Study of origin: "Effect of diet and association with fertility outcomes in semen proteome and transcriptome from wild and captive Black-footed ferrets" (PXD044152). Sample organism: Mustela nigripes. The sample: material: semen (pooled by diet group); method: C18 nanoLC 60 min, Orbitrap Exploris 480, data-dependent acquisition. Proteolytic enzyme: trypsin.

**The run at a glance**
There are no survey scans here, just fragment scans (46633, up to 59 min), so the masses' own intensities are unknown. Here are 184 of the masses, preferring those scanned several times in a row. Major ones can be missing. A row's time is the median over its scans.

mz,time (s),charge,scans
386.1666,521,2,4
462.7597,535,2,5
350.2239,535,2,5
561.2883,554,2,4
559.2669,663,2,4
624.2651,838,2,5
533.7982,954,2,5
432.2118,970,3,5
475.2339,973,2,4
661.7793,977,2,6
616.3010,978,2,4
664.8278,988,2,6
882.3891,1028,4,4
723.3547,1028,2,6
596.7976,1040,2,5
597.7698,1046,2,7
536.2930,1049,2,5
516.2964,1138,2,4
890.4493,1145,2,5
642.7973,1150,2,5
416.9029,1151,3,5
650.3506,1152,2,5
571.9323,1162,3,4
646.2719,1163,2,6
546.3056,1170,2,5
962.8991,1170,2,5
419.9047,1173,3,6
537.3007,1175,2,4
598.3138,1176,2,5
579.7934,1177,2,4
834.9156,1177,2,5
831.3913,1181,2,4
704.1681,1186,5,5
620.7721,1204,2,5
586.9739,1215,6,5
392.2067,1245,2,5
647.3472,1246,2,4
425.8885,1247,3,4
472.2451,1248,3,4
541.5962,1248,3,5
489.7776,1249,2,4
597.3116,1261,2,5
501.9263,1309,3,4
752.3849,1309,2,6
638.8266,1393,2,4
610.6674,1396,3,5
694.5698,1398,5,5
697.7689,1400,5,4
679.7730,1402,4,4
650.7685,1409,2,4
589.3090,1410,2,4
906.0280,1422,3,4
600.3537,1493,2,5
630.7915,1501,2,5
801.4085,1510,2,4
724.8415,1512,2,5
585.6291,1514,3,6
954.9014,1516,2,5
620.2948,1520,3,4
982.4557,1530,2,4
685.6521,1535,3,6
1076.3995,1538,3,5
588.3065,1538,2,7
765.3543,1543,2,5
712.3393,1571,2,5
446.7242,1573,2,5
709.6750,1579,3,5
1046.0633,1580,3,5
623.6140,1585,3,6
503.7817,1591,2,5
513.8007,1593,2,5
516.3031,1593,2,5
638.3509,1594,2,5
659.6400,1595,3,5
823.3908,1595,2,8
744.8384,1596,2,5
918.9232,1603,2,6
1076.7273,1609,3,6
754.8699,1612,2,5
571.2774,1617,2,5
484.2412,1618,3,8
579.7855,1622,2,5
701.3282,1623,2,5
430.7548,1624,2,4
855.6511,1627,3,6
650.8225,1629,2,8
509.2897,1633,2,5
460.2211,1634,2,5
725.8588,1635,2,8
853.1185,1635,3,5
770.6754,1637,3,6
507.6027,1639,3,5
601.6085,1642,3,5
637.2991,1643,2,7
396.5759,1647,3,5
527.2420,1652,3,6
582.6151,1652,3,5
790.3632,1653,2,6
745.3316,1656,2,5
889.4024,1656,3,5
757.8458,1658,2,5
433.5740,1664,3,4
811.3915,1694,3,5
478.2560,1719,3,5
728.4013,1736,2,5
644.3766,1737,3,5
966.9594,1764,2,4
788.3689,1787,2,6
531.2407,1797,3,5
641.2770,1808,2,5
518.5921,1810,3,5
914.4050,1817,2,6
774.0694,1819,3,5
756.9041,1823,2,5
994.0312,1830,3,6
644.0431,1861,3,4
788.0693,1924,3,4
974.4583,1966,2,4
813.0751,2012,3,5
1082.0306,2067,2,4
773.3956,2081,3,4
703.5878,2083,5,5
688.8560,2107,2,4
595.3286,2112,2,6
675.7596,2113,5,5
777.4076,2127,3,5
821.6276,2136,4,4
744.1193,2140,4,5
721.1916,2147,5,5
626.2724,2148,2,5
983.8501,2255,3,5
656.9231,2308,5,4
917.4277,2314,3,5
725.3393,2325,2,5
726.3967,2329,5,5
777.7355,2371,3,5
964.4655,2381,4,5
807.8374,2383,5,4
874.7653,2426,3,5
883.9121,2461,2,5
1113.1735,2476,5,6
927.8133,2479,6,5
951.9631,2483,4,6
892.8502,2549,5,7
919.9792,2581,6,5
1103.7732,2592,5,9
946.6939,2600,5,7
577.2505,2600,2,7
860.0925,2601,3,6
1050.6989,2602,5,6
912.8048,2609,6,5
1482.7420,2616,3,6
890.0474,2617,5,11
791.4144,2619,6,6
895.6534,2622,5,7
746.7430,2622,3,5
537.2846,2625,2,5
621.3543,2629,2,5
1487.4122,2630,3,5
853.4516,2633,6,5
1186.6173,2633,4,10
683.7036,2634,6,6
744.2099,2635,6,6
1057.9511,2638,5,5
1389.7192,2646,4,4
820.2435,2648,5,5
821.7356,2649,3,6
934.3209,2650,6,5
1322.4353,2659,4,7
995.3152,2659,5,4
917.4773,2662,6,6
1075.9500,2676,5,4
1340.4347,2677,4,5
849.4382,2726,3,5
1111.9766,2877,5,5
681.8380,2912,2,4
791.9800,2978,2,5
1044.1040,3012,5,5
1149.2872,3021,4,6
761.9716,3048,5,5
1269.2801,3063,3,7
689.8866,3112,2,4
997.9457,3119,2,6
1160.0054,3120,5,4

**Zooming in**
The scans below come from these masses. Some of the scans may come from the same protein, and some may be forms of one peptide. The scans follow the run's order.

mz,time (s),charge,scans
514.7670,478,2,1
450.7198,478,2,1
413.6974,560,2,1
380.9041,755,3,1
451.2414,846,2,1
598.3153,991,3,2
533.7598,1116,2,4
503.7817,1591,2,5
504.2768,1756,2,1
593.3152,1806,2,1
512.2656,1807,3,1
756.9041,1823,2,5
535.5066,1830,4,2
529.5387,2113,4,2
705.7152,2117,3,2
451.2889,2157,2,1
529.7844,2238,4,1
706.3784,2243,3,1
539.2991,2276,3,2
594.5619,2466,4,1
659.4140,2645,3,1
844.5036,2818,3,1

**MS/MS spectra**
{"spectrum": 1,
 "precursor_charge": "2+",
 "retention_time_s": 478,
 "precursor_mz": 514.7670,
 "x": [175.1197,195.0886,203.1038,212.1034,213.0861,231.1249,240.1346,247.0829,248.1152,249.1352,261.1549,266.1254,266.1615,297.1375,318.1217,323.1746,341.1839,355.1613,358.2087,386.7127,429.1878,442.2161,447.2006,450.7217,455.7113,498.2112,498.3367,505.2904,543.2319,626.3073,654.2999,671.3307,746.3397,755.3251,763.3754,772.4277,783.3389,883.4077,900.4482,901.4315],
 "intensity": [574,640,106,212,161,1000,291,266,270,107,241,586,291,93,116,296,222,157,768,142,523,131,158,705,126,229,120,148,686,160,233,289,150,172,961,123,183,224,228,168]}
Top hit: KHGAYNPNK
Confidence in the match: more likely than not, 75%
Other possibilities: none of these [less likely, 25%]
Protein: Malate dehydrogenase (MDH2, M3YX34, Mustela putorius), if the peptide is right
Labelled peaks:
- 249.14: b2-NH3+
- 261.15: y2+
- 266.13: internal HGA
- 266.16: b2+
- 341.18: y3-NH3+
- 358.21: y3+
- 429.19: internal HGAY
- 450.72: y8++
- 654.30: b6-NH3+
- 671.33: b6+
- 746.34: y7-NH3+
- 763.38: y7+
- 883.41: y8-NH3+

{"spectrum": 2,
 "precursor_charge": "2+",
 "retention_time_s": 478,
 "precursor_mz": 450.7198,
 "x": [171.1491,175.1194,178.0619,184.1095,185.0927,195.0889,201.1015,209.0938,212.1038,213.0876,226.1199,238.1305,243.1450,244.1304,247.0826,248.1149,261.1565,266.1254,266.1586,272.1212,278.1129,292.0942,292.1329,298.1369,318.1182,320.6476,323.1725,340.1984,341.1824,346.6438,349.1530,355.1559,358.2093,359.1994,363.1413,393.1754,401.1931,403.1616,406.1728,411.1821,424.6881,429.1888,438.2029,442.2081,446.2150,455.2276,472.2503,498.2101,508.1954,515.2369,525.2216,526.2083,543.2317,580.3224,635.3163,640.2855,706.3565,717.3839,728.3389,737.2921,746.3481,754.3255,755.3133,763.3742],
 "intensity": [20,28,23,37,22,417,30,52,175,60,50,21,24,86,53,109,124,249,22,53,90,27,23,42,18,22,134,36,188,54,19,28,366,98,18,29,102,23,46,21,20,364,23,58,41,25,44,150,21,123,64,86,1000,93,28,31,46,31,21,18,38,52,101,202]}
Top hit: HGAYNPNK
Confidence in the match: almost certain, 99%
Protein: Malate dehydrogenase (MDH2, M3YX34, Mustela putorius)
Labelled peaks:
- 184.11: internal NP-CO
- 195.09: b2+
- 212.10: internal NP
- 238.13: a3+
- 243.15: y2-H2O+
- 244.13: y2-NH3+
- 248.11: b3-H2O+
- 261.16: y2+
- 266.13: b3+
- 272.12: b5++
- 278.11: internal YN
- 320.65: b6++
- 340.20: y3-H2O+
- 341.18: y3-NH3+
- 349.15: internal AYN
- 358.21: y3+
- 401.19: a4+
- 406.17: internal GAYN
- 411.18: b4-H2O+
- 429.19: b4+
- 442.21: precursor-NH3++
- 455.23: y4-NH3+
- 472.25: y4+
- 515.24: a5+
- 525.22: b5-H2O+
- 526.21: b5-NH3+
- 543.23: b5+
- 635.32: y5+
- 640.29: b6+
- 706.36: y6+
- 746.35: y7-NH3+
- 754.33: b7+
- 763.37: y7+

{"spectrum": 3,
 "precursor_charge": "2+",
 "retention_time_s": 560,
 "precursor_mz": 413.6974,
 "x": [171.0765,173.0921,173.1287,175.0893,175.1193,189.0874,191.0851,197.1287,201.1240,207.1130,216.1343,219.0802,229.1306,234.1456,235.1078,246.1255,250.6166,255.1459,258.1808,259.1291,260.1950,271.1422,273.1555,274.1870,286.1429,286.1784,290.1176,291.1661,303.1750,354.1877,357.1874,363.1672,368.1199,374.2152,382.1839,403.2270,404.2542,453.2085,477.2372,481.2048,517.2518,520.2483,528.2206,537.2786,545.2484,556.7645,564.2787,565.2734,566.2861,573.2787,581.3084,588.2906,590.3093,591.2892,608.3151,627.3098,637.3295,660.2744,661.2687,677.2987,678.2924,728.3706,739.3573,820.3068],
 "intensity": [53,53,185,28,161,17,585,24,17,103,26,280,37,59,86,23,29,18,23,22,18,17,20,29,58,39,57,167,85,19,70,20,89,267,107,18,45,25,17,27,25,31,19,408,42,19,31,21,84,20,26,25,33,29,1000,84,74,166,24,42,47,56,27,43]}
Top hit: SMAYAGAR
Confidence in the match: almost certain, 99%
Protein: Malate dehydrogenase (MDH2, M3YX34, Mustela putorius)
Labelled peaks:
- 175.12: y1+
- 191.09: a2+
- 207.11: internal AY-CO
- 219.08: b2+
- 229.13: y2-NH3+
- 235.11: internal AY
- 290.12: b3+
- 303.18: y3+
- 357.19: y4-NH3+
- 363.17: internal AYAG
- 374.22: y4+
- 520.25: y5-NH3+
- 537.28: y5+
- 591.29: y6-NH3+
- 608.32: y6+
- 739.36: y7+

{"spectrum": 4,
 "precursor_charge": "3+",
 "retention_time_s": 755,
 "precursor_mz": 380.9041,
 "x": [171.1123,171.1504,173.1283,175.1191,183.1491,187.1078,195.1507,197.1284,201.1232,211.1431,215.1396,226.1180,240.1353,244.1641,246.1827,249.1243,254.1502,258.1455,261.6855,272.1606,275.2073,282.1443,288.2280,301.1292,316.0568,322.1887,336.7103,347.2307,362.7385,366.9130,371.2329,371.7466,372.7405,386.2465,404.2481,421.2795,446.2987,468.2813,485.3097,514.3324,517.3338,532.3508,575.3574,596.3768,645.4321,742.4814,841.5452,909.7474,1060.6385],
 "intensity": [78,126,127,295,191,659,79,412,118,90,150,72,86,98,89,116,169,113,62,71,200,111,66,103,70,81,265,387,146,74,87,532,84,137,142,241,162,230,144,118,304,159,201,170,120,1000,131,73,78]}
Top hit: [+42.0106]-ASVVPLKEKK
Confidence in the match: almost certain, 99%
Protein: ATP synthase F(0) complex subunit f, mitochondrial (ATP5MF, A0A8U0NBI2, Mustela putorius)
Labelled peaks:
- 272.16: a3+
- 275.21: y2+
- 282.14: b3-H2O+
- 362.74: y6-H2O++
- 371.75: y6++
- 386.25: y3-H2O+
- 404.25: y3+
- 421.28: y7++
- 468.28: internal PLKE
- 514.33: y9++
- 532.35: y4+
- 596.38: internal PLKEK
- 645.43: y5+
- 742.48: y6+
- 841.55: y7+

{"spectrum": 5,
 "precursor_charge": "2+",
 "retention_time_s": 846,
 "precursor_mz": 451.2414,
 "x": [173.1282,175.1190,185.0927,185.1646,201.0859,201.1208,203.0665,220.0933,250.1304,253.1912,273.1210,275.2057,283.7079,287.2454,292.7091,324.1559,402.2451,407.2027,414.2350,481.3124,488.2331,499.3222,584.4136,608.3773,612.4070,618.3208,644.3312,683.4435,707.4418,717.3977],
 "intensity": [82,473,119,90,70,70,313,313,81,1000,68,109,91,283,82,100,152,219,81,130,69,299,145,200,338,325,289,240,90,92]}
Top hit: [+42.0106]-AAVTDVQR
Confidence in the match: more likely than not, 70%
Other possibilities: none of these [less likely, 30%]
Protein: Dynactin subunit 3 (DCTN3, M3XYT1, Mustela putorius), if the peptide is right
Labelled peaks:
- 175.12: y1+
- 185.09: b2+
- 250.13: y4-H2O++
- 402.25: y3+
- 618.32: y5+
- 717.40: y6+

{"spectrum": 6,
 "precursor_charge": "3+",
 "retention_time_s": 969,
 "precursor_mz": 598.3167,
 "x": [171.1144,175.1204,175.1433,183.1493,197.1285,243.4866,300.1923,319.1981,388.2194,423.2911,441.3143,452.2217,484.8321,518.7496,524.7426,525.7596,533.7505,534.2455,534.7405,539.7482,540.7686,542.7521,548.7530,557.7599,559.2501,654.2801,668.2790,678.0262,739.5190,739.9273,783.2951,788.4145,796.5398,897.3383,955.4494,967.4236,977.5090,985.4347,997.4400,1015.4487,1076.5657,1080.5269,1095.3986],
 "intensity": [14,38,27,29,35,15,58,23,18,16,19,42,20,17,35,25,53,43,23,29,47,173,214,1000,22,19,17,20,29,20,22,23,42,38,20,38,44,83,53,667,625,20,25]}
Top hit: HNEETGDNVGPLIIKR at M+1
Confidence in the match: more likely than not, 75%
Other possibilities: none of these [less likely, 25%]
Protein: CDGSH iron-sulfur domain-containing protein 1 isoform X1 (CISD1, A0A8U0TB15, Mustela putorius), if the peptide is right
Labelled peaks:
- 175.12: y1+
- 668.28: b6+
- 739.52: y6+
- 783.30: b7+
- 796.54: y7+
- 897.34: b8+

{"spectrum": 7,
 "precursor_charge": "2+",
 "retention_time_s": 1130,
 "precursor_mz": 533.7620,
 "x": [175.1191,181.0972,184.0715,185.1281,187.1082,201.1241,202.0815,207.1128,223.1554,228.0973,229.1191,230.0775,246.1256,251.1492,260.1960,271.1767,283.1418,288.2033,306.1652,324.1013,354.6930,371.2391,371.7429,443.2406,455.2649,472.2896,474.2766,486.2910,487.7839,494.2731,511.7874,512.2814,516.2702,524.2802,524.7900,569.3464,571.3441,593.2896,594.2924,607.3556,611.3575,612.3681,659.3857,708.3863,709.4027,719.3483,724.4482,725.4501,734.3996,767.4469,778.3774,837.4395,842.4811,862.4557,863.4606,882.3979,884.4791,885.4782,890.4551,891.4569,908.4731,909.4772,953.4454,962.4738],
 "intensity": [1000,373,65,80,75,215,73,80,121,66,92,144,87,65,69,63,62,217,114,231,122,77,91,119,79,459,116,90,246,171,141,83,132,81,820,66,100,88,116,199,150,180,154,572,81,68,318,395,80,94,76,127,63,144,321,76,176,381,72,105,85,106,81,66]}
Top hit: NDETLTAFR
Confidence in the match: almost certain, 99%
Protein: NADH dehydrogenase [ubiquinone] 1 beta subcomplex subunit 1 (NDUFB1, A0A8U0MES3, Mustela putorius)
Labelled peaks:
- 175.12: y1+
- 202.08: a2+
- 230.08: b2+
- 494.27: y4+
- 607.36: y5+
- 837.44: y7+

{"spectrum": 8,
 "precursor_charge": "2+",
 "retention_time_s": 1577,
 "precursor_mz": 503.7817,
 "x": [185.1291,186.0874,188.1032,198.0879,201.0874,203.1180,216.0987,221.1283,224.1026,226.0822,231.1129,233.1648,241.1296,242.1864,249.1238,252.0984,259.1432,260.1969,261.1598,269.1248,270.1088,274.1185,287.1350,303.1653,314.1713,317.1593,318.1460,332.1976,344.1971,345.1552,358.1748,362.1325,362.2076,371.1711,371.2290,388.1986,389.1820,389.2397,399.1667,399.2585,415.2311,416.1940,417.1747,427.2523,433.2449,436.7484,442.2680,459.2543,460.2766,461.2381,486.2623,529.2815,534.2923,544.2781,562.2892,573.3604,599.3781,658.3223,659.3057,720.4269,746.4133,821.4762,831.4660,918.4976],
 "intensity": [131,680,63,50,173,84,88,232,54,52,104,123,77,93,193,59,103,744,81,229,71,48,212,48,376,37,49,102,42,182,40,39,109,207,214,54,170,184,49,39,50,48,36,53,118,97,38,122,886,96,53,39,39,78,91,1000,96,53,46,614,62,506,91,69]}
Top hit: ANTFIAELK
Confidence in the match: almost certain, 99%
Protein: Malate dehydrogenase (MDH2, M3YX34, Mustela putorius)
Labelled peaks:
- 185.13: internal IA
- 186.09: b2+
- 188.10: internal NT-CO
- 198.09: internal NT-H2O
- 201.09: internal AE
- 216.10: internal NT
- 221.13: internal TF-CO
- 231.11: internal TF-H2O
- 233.16: internal FI-CO
- 242.19: y2-H2O+
- 249.12: internal TF
- 259.14: a3+
- 260.20: y2+
- 261.16: internal FI
- 269.12: b3-H2O+
- 270.11: b3-NH3+
- 287.14: b3+
- 314.17: internal IAE
- 332.20: internal FIA
- 344.20: internal TFI-H2O
- 362.21: internal TFI
- 371.23: y3-H2O+
- 389.24: y3+
- 416.19: b4-H2O+
- 417.17: b4-NH3+
- 427.25: internal IAEL
- 433.24: internal TFIA
- 442.27: y4-H2O+
- 459.25: y8-H2O++
- 460.28: y4+
- 461.24: internal FIAE
- 529.28: b5-H2O+
- 573.36: y5+
- 720.43: y6+
- 821.48: y7+
- 918.50: y8-NH3+

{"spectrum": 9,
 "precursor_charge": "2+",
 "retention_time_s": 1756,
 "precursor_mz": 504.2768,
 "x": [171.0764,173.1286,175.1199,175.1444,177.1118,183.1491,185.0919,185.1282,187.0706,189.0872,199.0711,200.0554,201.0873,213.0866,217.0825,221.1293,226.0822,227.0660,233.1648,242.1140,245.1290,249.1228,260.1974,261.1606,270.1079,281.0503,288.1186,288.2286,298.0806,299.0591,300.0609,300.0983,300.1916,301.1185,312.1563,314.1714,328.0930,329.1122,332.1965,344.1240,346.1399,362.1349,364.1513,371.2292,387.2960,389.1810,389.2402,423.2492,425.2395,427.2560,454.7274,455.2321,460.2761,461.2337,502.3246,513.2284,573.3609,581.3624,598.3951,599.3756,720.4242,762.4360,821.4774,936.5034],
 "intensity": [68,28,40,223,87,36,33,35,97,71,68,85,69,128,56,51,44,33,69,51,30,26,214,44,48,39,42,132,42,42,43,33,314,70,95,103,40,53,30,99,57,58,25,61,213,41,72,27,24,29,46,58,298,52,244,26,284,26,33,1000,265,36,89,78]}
Against scan 8, the neutral mass is about 0.99 Da heavier. The peaks in common include scan 8's y2+, y3+, y4+, y5+, y6+ and y7+. Moved by the same mass: scan 8's b3+ to 288.12.
Top hit: AN[+0.9840]TFIAELK
Confidence in the match: almost certain, 99%
Protein: Malate dehydrogenase (MDH2, M3YX34, Mustela putorius)
Labelled peaks:
- 187.07: b2+
- 260.20: y2+
- 270.11: b3-H2O+
- 288.12: b3+
- 314.17: internal IAE
- 332.20: internal FIA
- 346.14: internal N[+0.9840]TF-H2O
- 364.15: internal N[+0.9840]TF
- 371.23: y3-H2O+
- 389.24: y3+
- 427.26: internal IAEL
- 460.28: y4+
- 573.36: y5+
- 720.42: y6+
- 821.48: y7+
- 936.50: y8+

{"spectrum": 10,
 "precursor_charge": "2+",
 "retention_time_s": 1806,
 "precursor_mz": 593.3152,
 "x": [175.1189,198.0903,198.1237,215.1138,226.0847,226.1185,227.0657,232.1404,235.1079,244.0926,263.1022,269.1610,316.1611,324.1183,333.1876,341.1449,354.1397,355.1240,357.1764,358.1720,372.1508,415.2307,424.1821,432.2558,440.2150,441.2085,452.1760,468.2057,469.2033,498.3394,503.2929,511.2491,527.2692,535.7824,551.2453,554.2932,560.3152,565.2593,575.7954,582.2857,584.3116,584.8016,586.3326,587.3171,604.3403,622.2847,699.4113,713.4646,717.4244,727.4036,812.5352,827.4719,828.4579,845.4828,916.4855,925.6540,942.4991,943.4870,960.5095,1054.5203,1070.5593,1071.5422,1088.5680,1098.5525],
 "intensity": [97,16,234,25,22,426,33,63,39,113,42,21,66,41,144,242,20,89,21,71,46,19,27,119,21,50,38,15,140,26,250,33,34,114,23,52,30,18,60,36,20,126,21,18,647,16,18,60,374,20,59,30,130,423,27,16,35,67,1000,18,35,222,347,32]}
Top hit: PQDQLTAVTGR
Confidence in the match: almost certain, 99%
Protein: Malate dehydrogenase (MDH2, M3YX34, Mustela putorius)
Labelled peaks:
- 175.12: y1+
- 198.12: a2+
- 215.11: y2-NH3+
- 226.12: b2+
- 232.14: y2+
- 244.09: internal QD
- 316.16: y3-NH3+
- 324.12: b3-NH3+
- 333.19: y3+
- 341.14: b3+
- 357.18: internal DQL
- 372.15: internal QDQ
- 415.23: y4-NH3+
- 432.26: y4+
- 441.21: a4+
- 452.18: b4-NH3+
- 469.20: b4+
- 503.29: y5+
- 535.78: y10-H2O++
- 554.29: a5+
- 565.26: b5-NH3+
- 582.29: b5+
- 584.31: precursor-H2O++
- 584.80: precursor-NH3++
- 586.33: y6-H2O+
- 587.32: y6-NH3+
- 604.34: y6+
- 699.41: y7-H2O+
- 717.42: y7+
- 827.47: y8-H2O+
- 828.46: y8-NH3+
- 845.48: y8+
- 942.50: y9-H2O+
- 943.49: y9-NH3+
- 960.51: y9+
- 1070.56: y10-H2O+
- 1071.54: y10-NH3+
- 1088.57: y10+

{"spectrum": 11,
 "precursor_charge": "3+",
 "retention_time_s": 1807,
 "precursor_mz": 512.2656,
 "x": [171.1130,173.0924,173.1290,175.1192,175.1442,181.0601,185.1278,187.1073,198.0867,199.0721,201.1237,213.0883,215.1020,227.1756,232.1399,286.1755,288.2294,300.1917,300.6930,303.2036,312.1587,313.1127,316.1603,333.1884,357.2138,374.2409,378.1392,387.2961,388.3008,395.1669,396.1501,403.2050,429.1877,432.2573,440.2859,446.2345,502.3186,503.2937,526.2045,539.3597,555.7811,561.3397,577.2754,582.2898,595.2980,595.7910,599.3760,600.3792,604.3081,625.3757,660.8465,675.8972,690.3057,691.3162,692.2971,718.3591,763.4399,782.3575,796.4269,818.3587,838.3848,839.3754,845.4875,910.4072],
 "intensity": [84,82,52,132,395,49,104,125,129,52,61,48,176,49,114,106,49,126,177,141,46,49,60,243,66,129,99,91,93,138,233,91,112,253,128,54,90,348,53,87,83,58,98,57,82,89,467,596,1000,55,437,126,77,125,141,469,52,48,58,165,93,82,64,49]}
Compared with scan 10, this peptide measures about 349.16 Da heavier. The peaks in common include scan 10's y1+, y2+, y3+, y4+, y5+ and y8+. Shifted by that mass: that scan's b3+ to 690.31 (b6+ here), b4+ to 818.36 (b7+ here).
Top hit: VDLPQDQLTAVTGR plus a sodium ion in place of a proton (+21.982 Da), site not determined
Confidence in the match: highly likely, 90%
Protein: Malate dehydrogenase (MDH2, M3YX34, Mustela putorius)
Labelled peaks:
- 171.11: internal AV
- 173.09: internal TA
- 173.13: internal VT-CO
- 175.12: y1+
- 187.11: a2+
- 201.12: internal VT
- 215.10: b2+
- 232.14: y2+
- 286.18: internal LTA
- 300.19: a3+
- 316.16: y3-NH3+
- 333.19: y3+
- 403.21: y11+++
- 432.26: y4+
- 503.29: y5+
- 555.78: y10++
- 595.30: y11-H2O++
- 595.79: y11-NH3++
- 604.31: y11++
- 660.85: y12++
- 690.31: b6+
- 718.36: y13++
- 818.36: b7+
- 845.49: y8+

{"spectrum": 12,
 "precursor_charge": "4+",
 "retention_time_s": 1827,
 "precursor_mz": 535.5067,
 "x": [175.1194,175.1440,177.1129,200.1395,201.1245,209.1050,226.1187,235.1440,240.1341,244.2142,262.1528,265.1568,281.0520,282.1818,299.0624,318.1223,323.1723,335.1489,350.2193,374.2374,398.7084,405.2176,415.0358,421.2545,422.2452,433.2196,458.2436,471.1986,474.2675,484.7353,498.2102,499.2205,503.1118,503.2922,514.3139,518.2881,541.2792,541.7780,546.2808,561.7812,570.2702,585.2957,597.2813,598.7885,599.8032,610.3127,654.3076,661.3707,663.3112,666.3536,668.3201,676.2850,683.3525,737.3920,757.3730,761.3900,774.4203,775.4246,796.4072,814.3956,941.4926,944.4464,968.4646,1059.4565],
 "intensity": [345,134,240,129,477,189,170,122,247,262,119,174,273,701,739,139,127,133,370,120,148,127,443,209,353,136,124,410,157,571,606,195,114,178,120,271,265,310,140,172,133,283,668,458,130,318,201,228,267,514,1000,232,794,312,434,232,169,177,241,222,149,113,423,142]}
Top hit: IVHAFDMEDLGDKAVYC[+57.0215]R
Confidence in the match: almost certain, 99%
Protein: CDGSH iron-sulfur domain-containing protein 1 isoform X1 (CISD1, A0A8U0TB15, Mustela putorius)
Labelled peaks:
- 175.12: y1+
- 318.12: y2-NH3+
- 335.15: y2+
- 350.22: b3+
- 398.71: y6++
- 421.25: b4+
- 471.20: internal HAFD
- 484.74: y8++
- 498.21: y3+
- 541.28: y9++
- 541.78: y9++ M+1
- 597.28: y4+
- 598.79: y10++
- 654.31: y11-H2O++
- 663.31: y11++
- 668.32: y5+
- 683.35: b6+
- 796.41: y6+
- 814.40: b7+
- 968.46: y8+

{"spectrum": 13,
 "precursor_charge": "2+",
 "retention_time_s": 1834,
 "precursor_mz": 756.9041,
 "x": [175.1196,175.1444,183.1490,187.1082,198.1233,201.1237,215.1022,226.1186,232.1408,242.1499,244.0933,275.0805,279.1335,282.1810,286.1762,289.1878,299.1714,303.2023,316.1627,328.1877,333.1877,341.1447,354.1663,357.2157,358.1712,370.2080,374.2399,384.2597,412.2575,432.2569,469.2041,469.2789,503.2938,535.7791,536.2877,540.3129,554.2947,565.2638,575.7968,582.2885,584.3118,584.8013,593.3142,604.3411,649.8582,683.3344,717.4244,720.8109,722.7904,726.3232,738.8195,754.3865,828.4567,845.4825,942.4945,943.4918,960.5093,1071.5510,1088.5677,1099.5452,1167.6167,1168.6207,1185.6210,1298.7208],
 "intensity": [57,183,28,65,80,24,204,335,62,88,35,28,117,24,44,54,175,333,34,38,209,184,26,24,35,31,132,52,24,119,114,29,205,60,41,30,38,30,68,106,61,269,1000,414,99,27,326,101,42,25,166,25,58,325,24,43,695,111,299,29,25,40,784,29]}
Relative to scan 11, this peptide measures about 21.98 Da lighter. The peaks in common include scan 11's b2+, y1+, y2+, y3+, y4+, y5+ and y8+. Shifted by that mass, divided by the ion's charge: scan 11's y11++ to 593.31, y12++ to 649.86.
Top hit: VDLPQDQLTAVTGR
Confidence in the match: almost certain, 99%
Protein: Malate dehydrogenase (MDH2, M3YX34, Mustela putorius)
Labelled peaks:
- 175.12: y1+
- 187.11: a2+
- 198.12: internal PQ-CO
- 201.12: internal VT
- 215.10: b2+
- 226.12: internal PQ
- 232.14: y2+
- 242.15: internal QL
- 244.09: internal QD
- 286.18: internal LTA
- 316.16: y3-NH3+
- 328.19: b3+
- 333.19: y3+
- 341.14: internal PQD
- 432.26: y4+
- 469.20: internal PQDQ
- 503.29: y5+
- 535.78: y10-H2O++
- 582.29: internal PQDQL
- 584.31: y11-H2O++
- 584.80: y11-NH3++
- 593.31: y11++
- 604.34: y6+
- 649.86: y12++
- 683.33: internal PQDQLT
- 717.42: y7+
- 828.46: y8-NH3+
- 845.48: y8+
- 942.49: y9-H2O+
- 943.49: y9-NH3+
- 960.51: y9+
- 1071.55: y10-NH3+
- 1088.57: y10+
- 1167.62: y11-H2O+
- 1185.62: y11+

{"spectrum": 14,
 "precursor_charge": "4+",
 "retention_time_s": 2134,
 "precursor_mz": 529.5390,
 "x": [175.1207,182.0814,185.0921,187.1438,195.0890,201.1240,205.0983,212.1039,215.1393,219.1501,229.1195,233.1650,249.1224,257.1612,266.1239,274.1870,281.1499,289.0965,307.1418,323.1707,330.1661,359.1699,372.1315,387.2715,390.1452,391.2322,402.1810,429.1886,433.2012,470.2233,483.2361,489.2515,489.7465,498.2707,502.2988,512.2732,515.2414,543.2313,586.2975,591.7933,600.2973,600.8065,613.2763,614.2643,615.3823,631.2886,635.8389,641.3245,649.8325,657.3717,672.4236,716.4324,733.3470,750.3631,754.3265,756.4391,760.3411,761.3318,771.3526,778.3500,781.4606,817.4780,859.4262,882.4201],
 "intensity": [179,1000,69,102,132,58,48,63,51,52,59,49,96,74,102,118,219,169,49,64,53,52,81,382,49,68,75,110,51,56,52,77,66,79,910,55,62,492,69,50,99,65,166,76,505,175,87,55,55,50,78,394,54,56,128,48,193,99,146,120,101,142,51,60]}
Relative to scan 2, the neutral mass is about 1214.70 Da heavier. Shared peaks include scan 2's b2+, b3+, b4+, b5+ and b7+.
Top hit: HGAYNPNKIFGVTTLDIVR
Confidence in the match: almost certain, 99%
Protein: Malate dehydrogenase (MDH2, M3YX34, Mustela putorius)
Labelled peaks:
- 175.12: y1+
- 187.14: internal TL-CO
- 195.09: b2+
- 201.12: internal VT
- 205.10: internal FG
- 212.10: internal NP
- 215.14: internal TL
- 229.12: internal LD
- 257.16: y2-NH3+
- 266.12: b3+
- 274.19: y2+
- 330.17: internal TLD
- 387.27: y3+
- 429.19: b4+
- 433.20: b8-NH3++
- 489.25: b9-H2O++
- 489.75: b9-NH3++
- 502.30: y4+
- 543.23: b5+
- 591.79: b11-NH3++
- 600.30: b11++
- 615.38: y5+
- 641.32: b12-NH3++
- 649.83: b12++
- 657.37: internal PNKIFG
- 716.43: y6+
- 754.33: b7+
- 817.48: y7+
- 882.42: b8+

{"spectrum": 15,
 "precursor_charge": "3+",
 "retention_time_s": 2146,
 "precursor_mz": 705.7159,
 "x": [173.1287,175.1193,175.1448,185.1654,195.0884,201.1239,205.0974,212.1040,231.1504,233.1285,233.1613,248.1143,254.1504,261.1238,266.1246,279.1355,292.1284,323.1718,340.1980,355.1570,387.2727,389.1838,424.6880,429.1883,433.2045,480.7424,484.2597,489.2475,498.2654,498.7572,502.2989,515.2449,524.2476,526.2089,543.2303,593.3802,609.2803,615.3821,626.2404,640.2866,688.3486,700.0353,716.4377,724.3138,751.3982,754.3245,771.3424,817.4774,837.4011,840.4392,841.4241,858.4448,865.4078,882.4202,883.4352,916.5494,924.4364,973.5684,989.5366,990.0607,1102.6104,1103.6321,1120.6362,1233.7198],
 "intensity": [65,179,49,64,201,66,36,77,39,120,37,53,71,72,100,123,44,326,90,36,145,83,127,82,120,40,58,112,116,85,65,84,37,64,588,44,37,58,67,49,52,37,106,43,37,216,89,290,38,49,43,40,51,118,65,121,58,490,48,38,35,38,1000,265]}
Same neutral mass as scan 14, in a different charge state and at about the same time. Shared peaks include that scan's b7+, b8+, y1+, y3+, y4+, y5+, y6+ and y7+.
Top hit: HGAYNPNKIFGVTTLDIVR
Confidence in the match: almost certain, 99%
Protein: Malate dehydrogenase (MDH2, M3YX34, Mustela putorius)
Labelled peaks:
- 173.13: internal VT-CO
- 175.12: y1+
- 195.09: b2+
- 201.12: internal VT
- 205.10: internal FG
- 212.10: internal NP
- 248.11: b3-H2O+
- 266.12: b3+
- 292.13: internal GAY
- 340.20: internal PNK
- 387.27: y3+
- 429.19: b4+
- 433.20: b8-NH3++
- 489.25: b9-H2O++
- 502.30: y4+
- 526.21: b5-NH3+
- 543.23: b5+
- 615.38: y5+
- 640.29: b6+
- 700.04: precursor-NH3+++
- 716.44: y6+
- 754.32: b7+
- 817.48: y7+
- 882.42: b8+
- 916.55: y8+
- 973.57: y9+
- 989.54: y18++
- 1120.64: y10+
- 1233.72: y11+

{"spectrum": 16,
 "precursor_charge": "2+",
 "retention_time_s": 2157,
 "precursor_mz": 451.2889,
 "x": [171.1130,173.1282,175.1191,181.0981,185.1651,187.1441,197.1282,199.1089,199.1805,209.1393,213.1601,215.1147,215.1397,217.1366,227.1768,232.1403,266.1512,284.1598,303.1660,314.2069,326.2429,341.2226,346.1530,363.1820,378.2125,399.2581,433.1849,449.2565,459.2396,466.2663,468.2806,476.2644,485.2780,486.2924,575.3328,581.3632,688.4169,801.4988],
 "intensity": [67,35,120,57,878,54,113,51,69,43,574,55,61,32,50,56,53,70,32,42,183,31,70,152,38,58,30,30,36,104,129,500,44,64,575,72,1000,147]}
Top hit: VLLVLMGR at M+1
Confidence in the match: almost certain, 99%
Protein: Profilin (PFN3, M3Z6H3, Mustela putorius)
Labelled peaks:
- 175.12: y1+
- 185.17: a2+
- 199.18: internal LL-CO
- 213.16: b2+
- 215.11: y2-NH3+
- 227.18: internal LL
- 232.14: y2+
- 326.24: b3+
- 346.15: y3-NH3+
- 363.18: y3+
- 459.24: y4-NH3+
- 476.26: y4+
- 575.33: y5+
- 688.42: y6+
- 801.50: y7+

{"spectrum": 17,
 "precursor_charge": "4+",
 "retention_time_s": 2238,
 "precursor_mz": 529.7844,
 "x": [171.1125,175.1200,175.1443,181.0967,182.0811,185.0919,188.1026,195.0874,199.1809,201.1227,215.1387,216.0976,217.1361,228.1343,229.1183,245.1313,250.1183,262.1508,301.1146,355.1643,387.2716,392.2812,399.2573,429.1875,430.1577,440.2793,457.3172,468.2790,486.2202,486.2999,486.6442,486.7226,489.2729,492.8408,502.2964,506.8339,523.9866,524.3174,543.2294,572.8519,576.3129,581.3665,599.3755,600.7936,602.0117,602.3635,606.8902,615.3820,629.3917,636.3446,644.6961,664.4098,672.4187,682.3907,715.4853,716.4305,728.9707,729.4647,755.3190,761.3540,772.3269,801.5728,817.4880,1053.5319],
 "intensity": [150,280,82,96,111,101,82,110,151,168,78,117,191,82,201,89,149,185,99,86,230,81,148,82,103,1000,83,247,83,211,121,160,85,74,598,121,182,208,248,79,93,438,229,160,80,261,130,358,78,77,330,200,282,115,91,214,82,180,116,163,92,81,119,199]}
Relative to scan 14, the neutral mass is about 0.98 Da heavier. Shared peaks include that scan's b2+, b4+, b5+, y1+, y3+, y4+, y5+ and y6+. Shifted by that mass, divided by the ion's charge: scan 14's b7+ to 755.32, b11++ to 600.79.
Top hit: HGAYNPN[+0.9840]KIFGVTTLDIVR
Confidence in the match: highly likely, 85%
Other possibilities: none of these [less likely, 15%]
Protein: Malate dehydrogenase (MDH2, M3YX34, Mustela putorius)
Labelled peaks:
- 175.12: y1+
- 195.09: b2+
- 387.27: y3+
- 429.19: b4+
- 502.30: y4+
- 543.23: b5+
- 600.79: b11++
- 615.38: y5+
- 716.43: y6+
- 755.32: b7+

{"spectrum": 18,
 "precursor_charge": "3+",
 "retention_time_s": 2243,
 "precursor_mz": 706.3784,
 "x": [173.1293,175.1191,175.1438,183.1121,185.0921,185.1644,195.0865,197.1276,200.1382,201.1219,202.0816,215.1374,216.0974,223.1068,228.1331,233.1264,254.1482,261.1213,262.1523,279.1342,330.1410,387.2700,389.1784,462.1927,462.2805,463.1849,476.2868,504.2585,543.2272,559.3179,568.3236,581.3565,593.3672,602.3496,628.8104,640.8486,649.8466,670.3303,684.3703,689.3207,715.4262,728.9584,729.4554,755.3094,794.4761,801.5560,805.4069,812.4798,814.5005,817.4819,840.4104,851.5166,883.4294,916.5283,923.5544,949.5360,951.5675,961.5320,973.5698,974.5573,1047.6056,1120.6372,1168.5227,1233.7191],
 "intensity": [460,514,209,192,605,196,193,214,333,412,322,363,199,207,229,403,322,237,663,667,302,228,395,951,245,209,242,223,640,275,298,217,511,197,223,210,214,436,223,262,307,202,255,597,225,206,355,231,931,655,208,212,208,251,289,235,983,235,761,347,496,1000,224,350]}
Top hit: HGAYNPN[+0.9840]KIFGVTTLDIVR at M+1
Confidence in the match: highly likely, 85%
Other possibilities: none of these [less likely, 15%]
Protein: Malate dehydrogenase (MDH2, M3YX34, Mustela putorius)
Labelled peaks:
- 175.12: y1+
- 195.09: b2+
- 387.27: y3+
- 543.23: b5+
- 755.31: b7+
- 817.48: y7+
- 916.53: y8+
- 961.53: y17++
- 973.57: y9+
- 1120.64: y10+
- 1233.72: y11+

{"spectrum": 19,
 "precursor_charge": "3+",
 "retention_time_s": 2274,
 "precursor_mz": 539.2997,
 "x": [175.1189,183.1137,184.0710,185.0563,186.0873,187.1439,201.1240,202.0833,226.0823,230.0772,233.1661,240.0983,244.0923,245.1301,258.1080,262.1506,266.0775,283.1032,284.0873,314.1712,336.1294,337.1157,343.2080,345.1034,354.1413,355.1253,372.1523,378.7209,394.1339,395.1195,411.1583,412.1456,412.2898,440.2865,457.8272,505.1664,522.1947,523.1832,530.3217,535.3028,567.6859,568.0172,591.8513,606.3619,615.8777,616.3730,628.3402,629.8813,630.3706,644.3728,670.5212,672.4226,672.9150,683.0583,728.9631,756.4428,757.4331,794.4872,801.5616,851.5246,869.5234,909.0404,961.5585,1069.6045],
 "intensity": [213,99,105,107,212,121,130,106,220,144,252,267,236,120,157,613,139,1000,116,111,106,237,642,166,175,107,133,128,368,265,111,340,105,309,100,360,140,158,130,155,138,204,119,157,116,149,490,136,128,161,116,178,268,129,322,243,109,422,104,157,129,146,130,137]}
Relative to scan 8, this peptide measures about 609.33 Da heavier. Shared peaks include that scan's b2+. Shifted by that mass: that scan's y2+ to 869.52 (y8+ here), y4+ to 1069.60 (y10+ here).
Top hit: ANTFIAELKGLDPAR
Confidence in the match: almost certain, 99%
Protein: Malate dehydrogenase (MDH2, M3YX34, Mustela putorius)
Labelled peaks:
- 175.12: y1+
- 186.09: b2+
- 314.17: internal IAE
- 343.21: y3+
- 378.72: y7++
- 412.29: internal LKGL
- 535.30: y10++
- 591.85: y11++
- 628.34: y6+
- 756.44: y7+
- 869.52: y8+
- 1069.60: y10+

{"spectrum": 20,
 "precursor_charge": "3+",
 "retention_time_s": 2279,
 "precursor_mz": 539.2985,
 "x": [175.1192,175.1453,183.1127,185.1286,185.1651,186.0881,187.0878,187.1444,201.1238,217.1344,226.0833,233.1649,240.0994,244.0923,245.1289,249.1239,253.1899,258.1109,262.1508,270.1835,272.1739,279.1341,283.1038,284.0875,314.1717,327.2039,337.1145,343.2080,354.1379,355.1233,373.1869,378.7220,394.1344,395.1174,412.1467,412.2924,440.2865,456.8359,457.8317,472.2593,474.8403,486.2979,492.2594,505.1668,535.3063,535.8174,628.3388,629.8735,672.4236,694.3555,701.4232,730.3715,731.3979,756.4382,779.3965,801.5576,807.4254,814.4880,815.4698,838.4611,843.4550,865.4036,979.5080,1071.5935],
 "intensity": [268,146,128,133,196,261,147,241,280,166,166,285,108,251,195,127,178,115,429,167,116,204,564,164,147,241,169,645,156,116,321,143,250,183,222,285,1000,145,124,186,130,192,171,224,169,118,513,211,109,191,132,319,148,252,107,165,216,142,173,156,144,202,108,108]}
Same precursor as scan 19 and at about the same time. The peaks in common include that scan's b2+, y1+, y3+, y6+, y7+, y7++ and y10++.
Top hit: ANTFIAELKGLDPAR
Confidence in the match: highly likely, 90%
Protein: Malate dehydrogenase (MDH2, M3YX34, Mustela putorius)
Labelled peaks:
- 175.12: y1+
- 186.09: b2+
- 343.21: y3+
- 378.72: y7++
- 535.31: y10++
- 628.34: y6+
- 756.44: y7+

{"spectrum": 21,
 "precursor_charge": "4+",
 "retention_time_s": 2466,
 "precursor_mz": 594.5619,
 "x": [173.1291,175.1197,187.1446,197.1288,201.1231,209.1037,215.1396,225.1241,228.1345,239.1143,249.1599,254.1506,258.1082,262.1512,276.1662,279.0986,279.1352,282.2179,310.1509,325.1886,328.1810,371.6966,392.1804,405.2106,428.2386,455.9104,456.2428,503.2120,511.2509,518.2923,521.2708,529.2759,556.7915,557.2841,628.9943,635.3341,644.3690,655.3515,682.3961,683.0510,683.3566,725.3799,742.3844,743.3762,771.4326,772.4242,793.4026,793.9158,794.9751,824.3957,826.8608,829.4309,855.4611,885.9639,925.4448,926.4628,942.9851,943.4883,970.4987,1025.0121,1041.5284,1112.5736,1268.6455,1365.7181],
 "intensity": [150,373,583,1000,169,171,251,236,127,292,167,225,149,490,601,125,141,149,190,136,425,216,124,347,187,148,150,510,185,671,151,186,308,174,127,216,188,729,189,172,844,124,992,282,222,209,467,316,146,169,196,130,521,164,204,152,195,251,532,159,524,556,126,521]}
Top hit: LTLYDIAHT[-18.0106]PGVAADLSHIETR
Confidence in the match: about even, 45%
Other possibilities: LTLYD[-18.0106]IAHTPGVAADLSHIETR [about even, 40%]; none of these [less likely, 15%]
Same sequence; the site is what is uncertain.
Protein: Malate dehydrogenase (MDH2, M3YX34, Mustela putorius)
Labelled peaks for the leading candidate:
- 173.13: internal LS-CO
- 175.12: y1+
- 187.14: a2+
- 197.13: b2-H2O+
- 201.12: internal LS
- 209.10: internal AH
- 215.14: b2+
- 228.13: internal GVA
- 254.15: internal PGV
- 258.11: internal AAD
- 276.17: y2+
- 279.10: internal YD
- 325.19: internal PGVA
- 328.18: y5++
- 371.70: y6++
- 392.18: internal LYD
- 405.21: y3+
- 428.24: y7++
- 455.91: y13+++
- 456.24: y13+++ M+1
- 511.25: internal PGVAAD
- 518.29: y4+
- 521.27: y9++
- 529.28: y15+++
- 556.79: y10++
- 628.99: y18+++
- 655.35: y5+
- 683.36: y13++
- 742.38: y6+
- 772.42: b7-H2O+
- 793.40: y15++
- 855.46: y7+
- 942.99: y18++
- 943.49: y18++ M+1
- 970.50: y8+
- 1041.53: y9+
- 1112.57: y10+
- 1365.72: y13+

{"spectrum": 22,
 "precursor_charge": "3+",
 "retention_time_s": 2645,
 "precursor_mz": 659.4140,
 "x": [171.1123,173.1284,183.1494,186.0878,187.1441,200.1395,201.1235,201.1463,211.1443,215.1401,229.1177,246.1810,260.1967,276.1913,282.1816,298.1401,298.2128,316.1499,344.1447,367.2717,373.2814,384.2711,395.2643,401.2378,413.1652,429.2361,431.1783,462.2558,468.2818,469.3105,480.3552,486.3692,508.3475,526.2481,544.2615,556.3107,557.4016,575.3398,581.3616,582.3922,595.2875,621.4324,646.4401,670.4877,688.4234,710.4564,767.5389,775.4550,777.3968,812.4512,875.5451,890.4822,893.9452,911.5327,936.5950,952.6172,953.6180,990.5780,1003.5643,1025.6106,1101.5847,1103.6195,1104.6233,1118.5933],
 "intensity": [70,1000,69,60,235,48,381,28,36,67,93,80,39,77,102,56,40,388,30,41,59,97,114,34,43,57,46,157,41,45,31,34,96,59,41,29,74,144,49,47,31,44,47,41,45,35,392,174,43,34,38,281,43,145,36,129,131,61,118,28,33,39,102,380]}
Top hit: AKVAVLGASGGIGQPLALLLK
Confidence in the match: almost certain, 99%
Protein: Malate dehydrogenase (MDH2, M3YX34, Mustela putorius)
Labelled peaks:
- 187.14: y3++
- 200.14: b2+
- 260.20: y2+
- 282.18: b3-NH3+
- 298.21: internal LAL
- 373.28: y3+
- 384.27: y7++
- 395.26: internal PLAL
- 469.31: b5+
- 486.37: y4+
- 508.35: internal PLALL
- 557.40: y5+
- 582.39: b6+
- 621.43: internal PLALLL
- 670.49: y6+
- 710.46: b8+
- 767.54: y7+
- 911.53: b11+
- 952.62: y9+
- 953.62: y9+ M+1

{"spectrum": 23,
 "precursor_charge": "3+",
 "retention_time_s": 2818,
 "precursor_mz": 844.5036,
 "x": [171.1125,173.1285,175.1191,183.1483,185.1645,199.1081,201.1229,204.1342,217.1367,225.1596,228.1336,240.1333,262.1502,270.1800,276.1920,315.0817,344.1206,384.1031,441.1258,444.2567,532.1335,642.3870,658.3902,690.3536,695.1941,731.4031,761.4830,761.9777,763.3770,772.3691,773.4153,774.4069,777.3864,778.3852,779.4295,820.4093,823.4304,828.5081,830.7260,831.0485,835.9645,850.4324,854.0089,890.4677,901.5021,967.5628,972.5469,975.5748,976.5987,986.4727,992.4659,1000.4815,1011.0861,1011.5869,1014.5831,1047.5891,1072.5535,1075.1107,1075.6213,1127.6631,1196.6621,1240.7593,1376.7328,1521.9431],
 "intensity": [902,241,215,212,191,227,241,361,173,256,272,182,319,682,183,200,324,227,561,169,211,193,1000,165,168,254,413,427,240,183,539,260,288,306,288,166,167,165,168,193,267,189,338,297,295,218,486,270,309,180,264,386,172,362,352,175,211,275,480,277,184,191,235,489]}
Top hit: VAVLGASGGIGQPLALLLKN[+0.9840]SPLVSR
Confidence in the match: almost certain, 98%
Protein: Malate dehydrogenase (MDH2, M3YX34, Mustela putorius)
Labelled peaks:
- 171.11: b2+
- 175.12: y1+
- 228.13: internal GGI
- 262.15: y2+
- 270.18: b3+
- 658.39: y6+
- 761.48: y14++
- 761.98: y14++ M+1
- 773.42: y7+
- 854.01: y16++
- 901.50: y8+
- 967.56: y19++
- 972.55: b21-NH3++
- 1011.09: y20++
- 1011.59: y20++ M+1
- 1014.58: y9+
- 1075.11: y22++
- 1075.62: y22++ M+1
- 1127.66: y10+
- 1240.76: y11+
- 1521.94: y14+

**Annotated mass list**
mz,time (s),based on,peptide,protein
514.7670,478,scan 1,KHGAYNPNK (uncertain),"MDH2, if the peptide is right"
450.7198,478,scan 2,HGAYNPNK,MDH2
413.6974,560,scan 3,SMAYAGAR,MDH2
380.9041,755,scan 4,[+42.0106]-ASVVPLKEKK,ATP5MF
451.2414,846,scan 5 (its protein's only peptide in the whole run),[+42.0106]-AAVTDVQR (uncertain),"DCTN3, if the peptide is right (rests on one peptide)"
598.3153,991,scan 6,HNEETGDNVGPLIIKR at M+1 (uncertain),"CISD1, if the peptide is right"
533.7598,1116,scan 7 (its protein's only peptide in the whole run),NDETLTAFR,NDUFB1 (rests on one peptide)
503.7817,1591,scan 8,ANTFIAELK,MDH2
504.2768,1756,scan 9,AN[+0.9840]TFIAELK,MDH2
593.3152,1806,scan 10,PQDQLTAVTGR,MDH2
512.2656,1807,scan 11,VDLPQDQLTAVTGR with a sodium ion in place of a proton (+21.982 Da); the site is not settled,MDH2
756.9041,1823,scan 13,VDLPQDQLTAVTGR,MDH2
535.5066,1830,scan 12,IVHAFDMEDLGDKAVYC[+57.0215]R,CISD1
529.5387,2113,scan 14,HGAYNPNKIFGVTTLDIVR,MDH2
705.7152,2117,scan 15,HGAYNPNKIFGVTTLDIVR,MDH2
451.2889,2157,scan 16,VLLVLMGR at M+1,PFN3
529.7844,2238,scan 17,HGAYNPN[+0.9840]KIFGVTTLDIVR,MDH2
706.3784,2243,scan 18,HGAYNPN[+0.9840]KIFGVTTLDIVR at M+1,MDH2
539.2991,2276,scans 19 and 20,ANTFIAELKGLDPAR,MDH2
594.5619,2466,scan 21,LTLYDIAHT[-18.0106]PGVAADLSHIETR (site uncertain),MDH2
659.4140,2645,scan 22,AKVAVLGASGGIGQPLALLLK,MDH2
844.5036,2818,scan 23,VAVLGASGGIGQPLALLLKN[+0.9840]SPLVSR,MDH2

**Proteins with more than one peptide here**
- Scans 2, 3, 8, 9, 10, 11, 13, 14, 15, 17, 18, 19, 20, 21, 22 and 23: 10 peptides of Malate dehydrogenase (MDH2, M3YX34, Mustela putorius). These scans cover residues 25-74, 158-191, 216-229 and 250-257 of its 351 residues. Scan 1 may belong here too.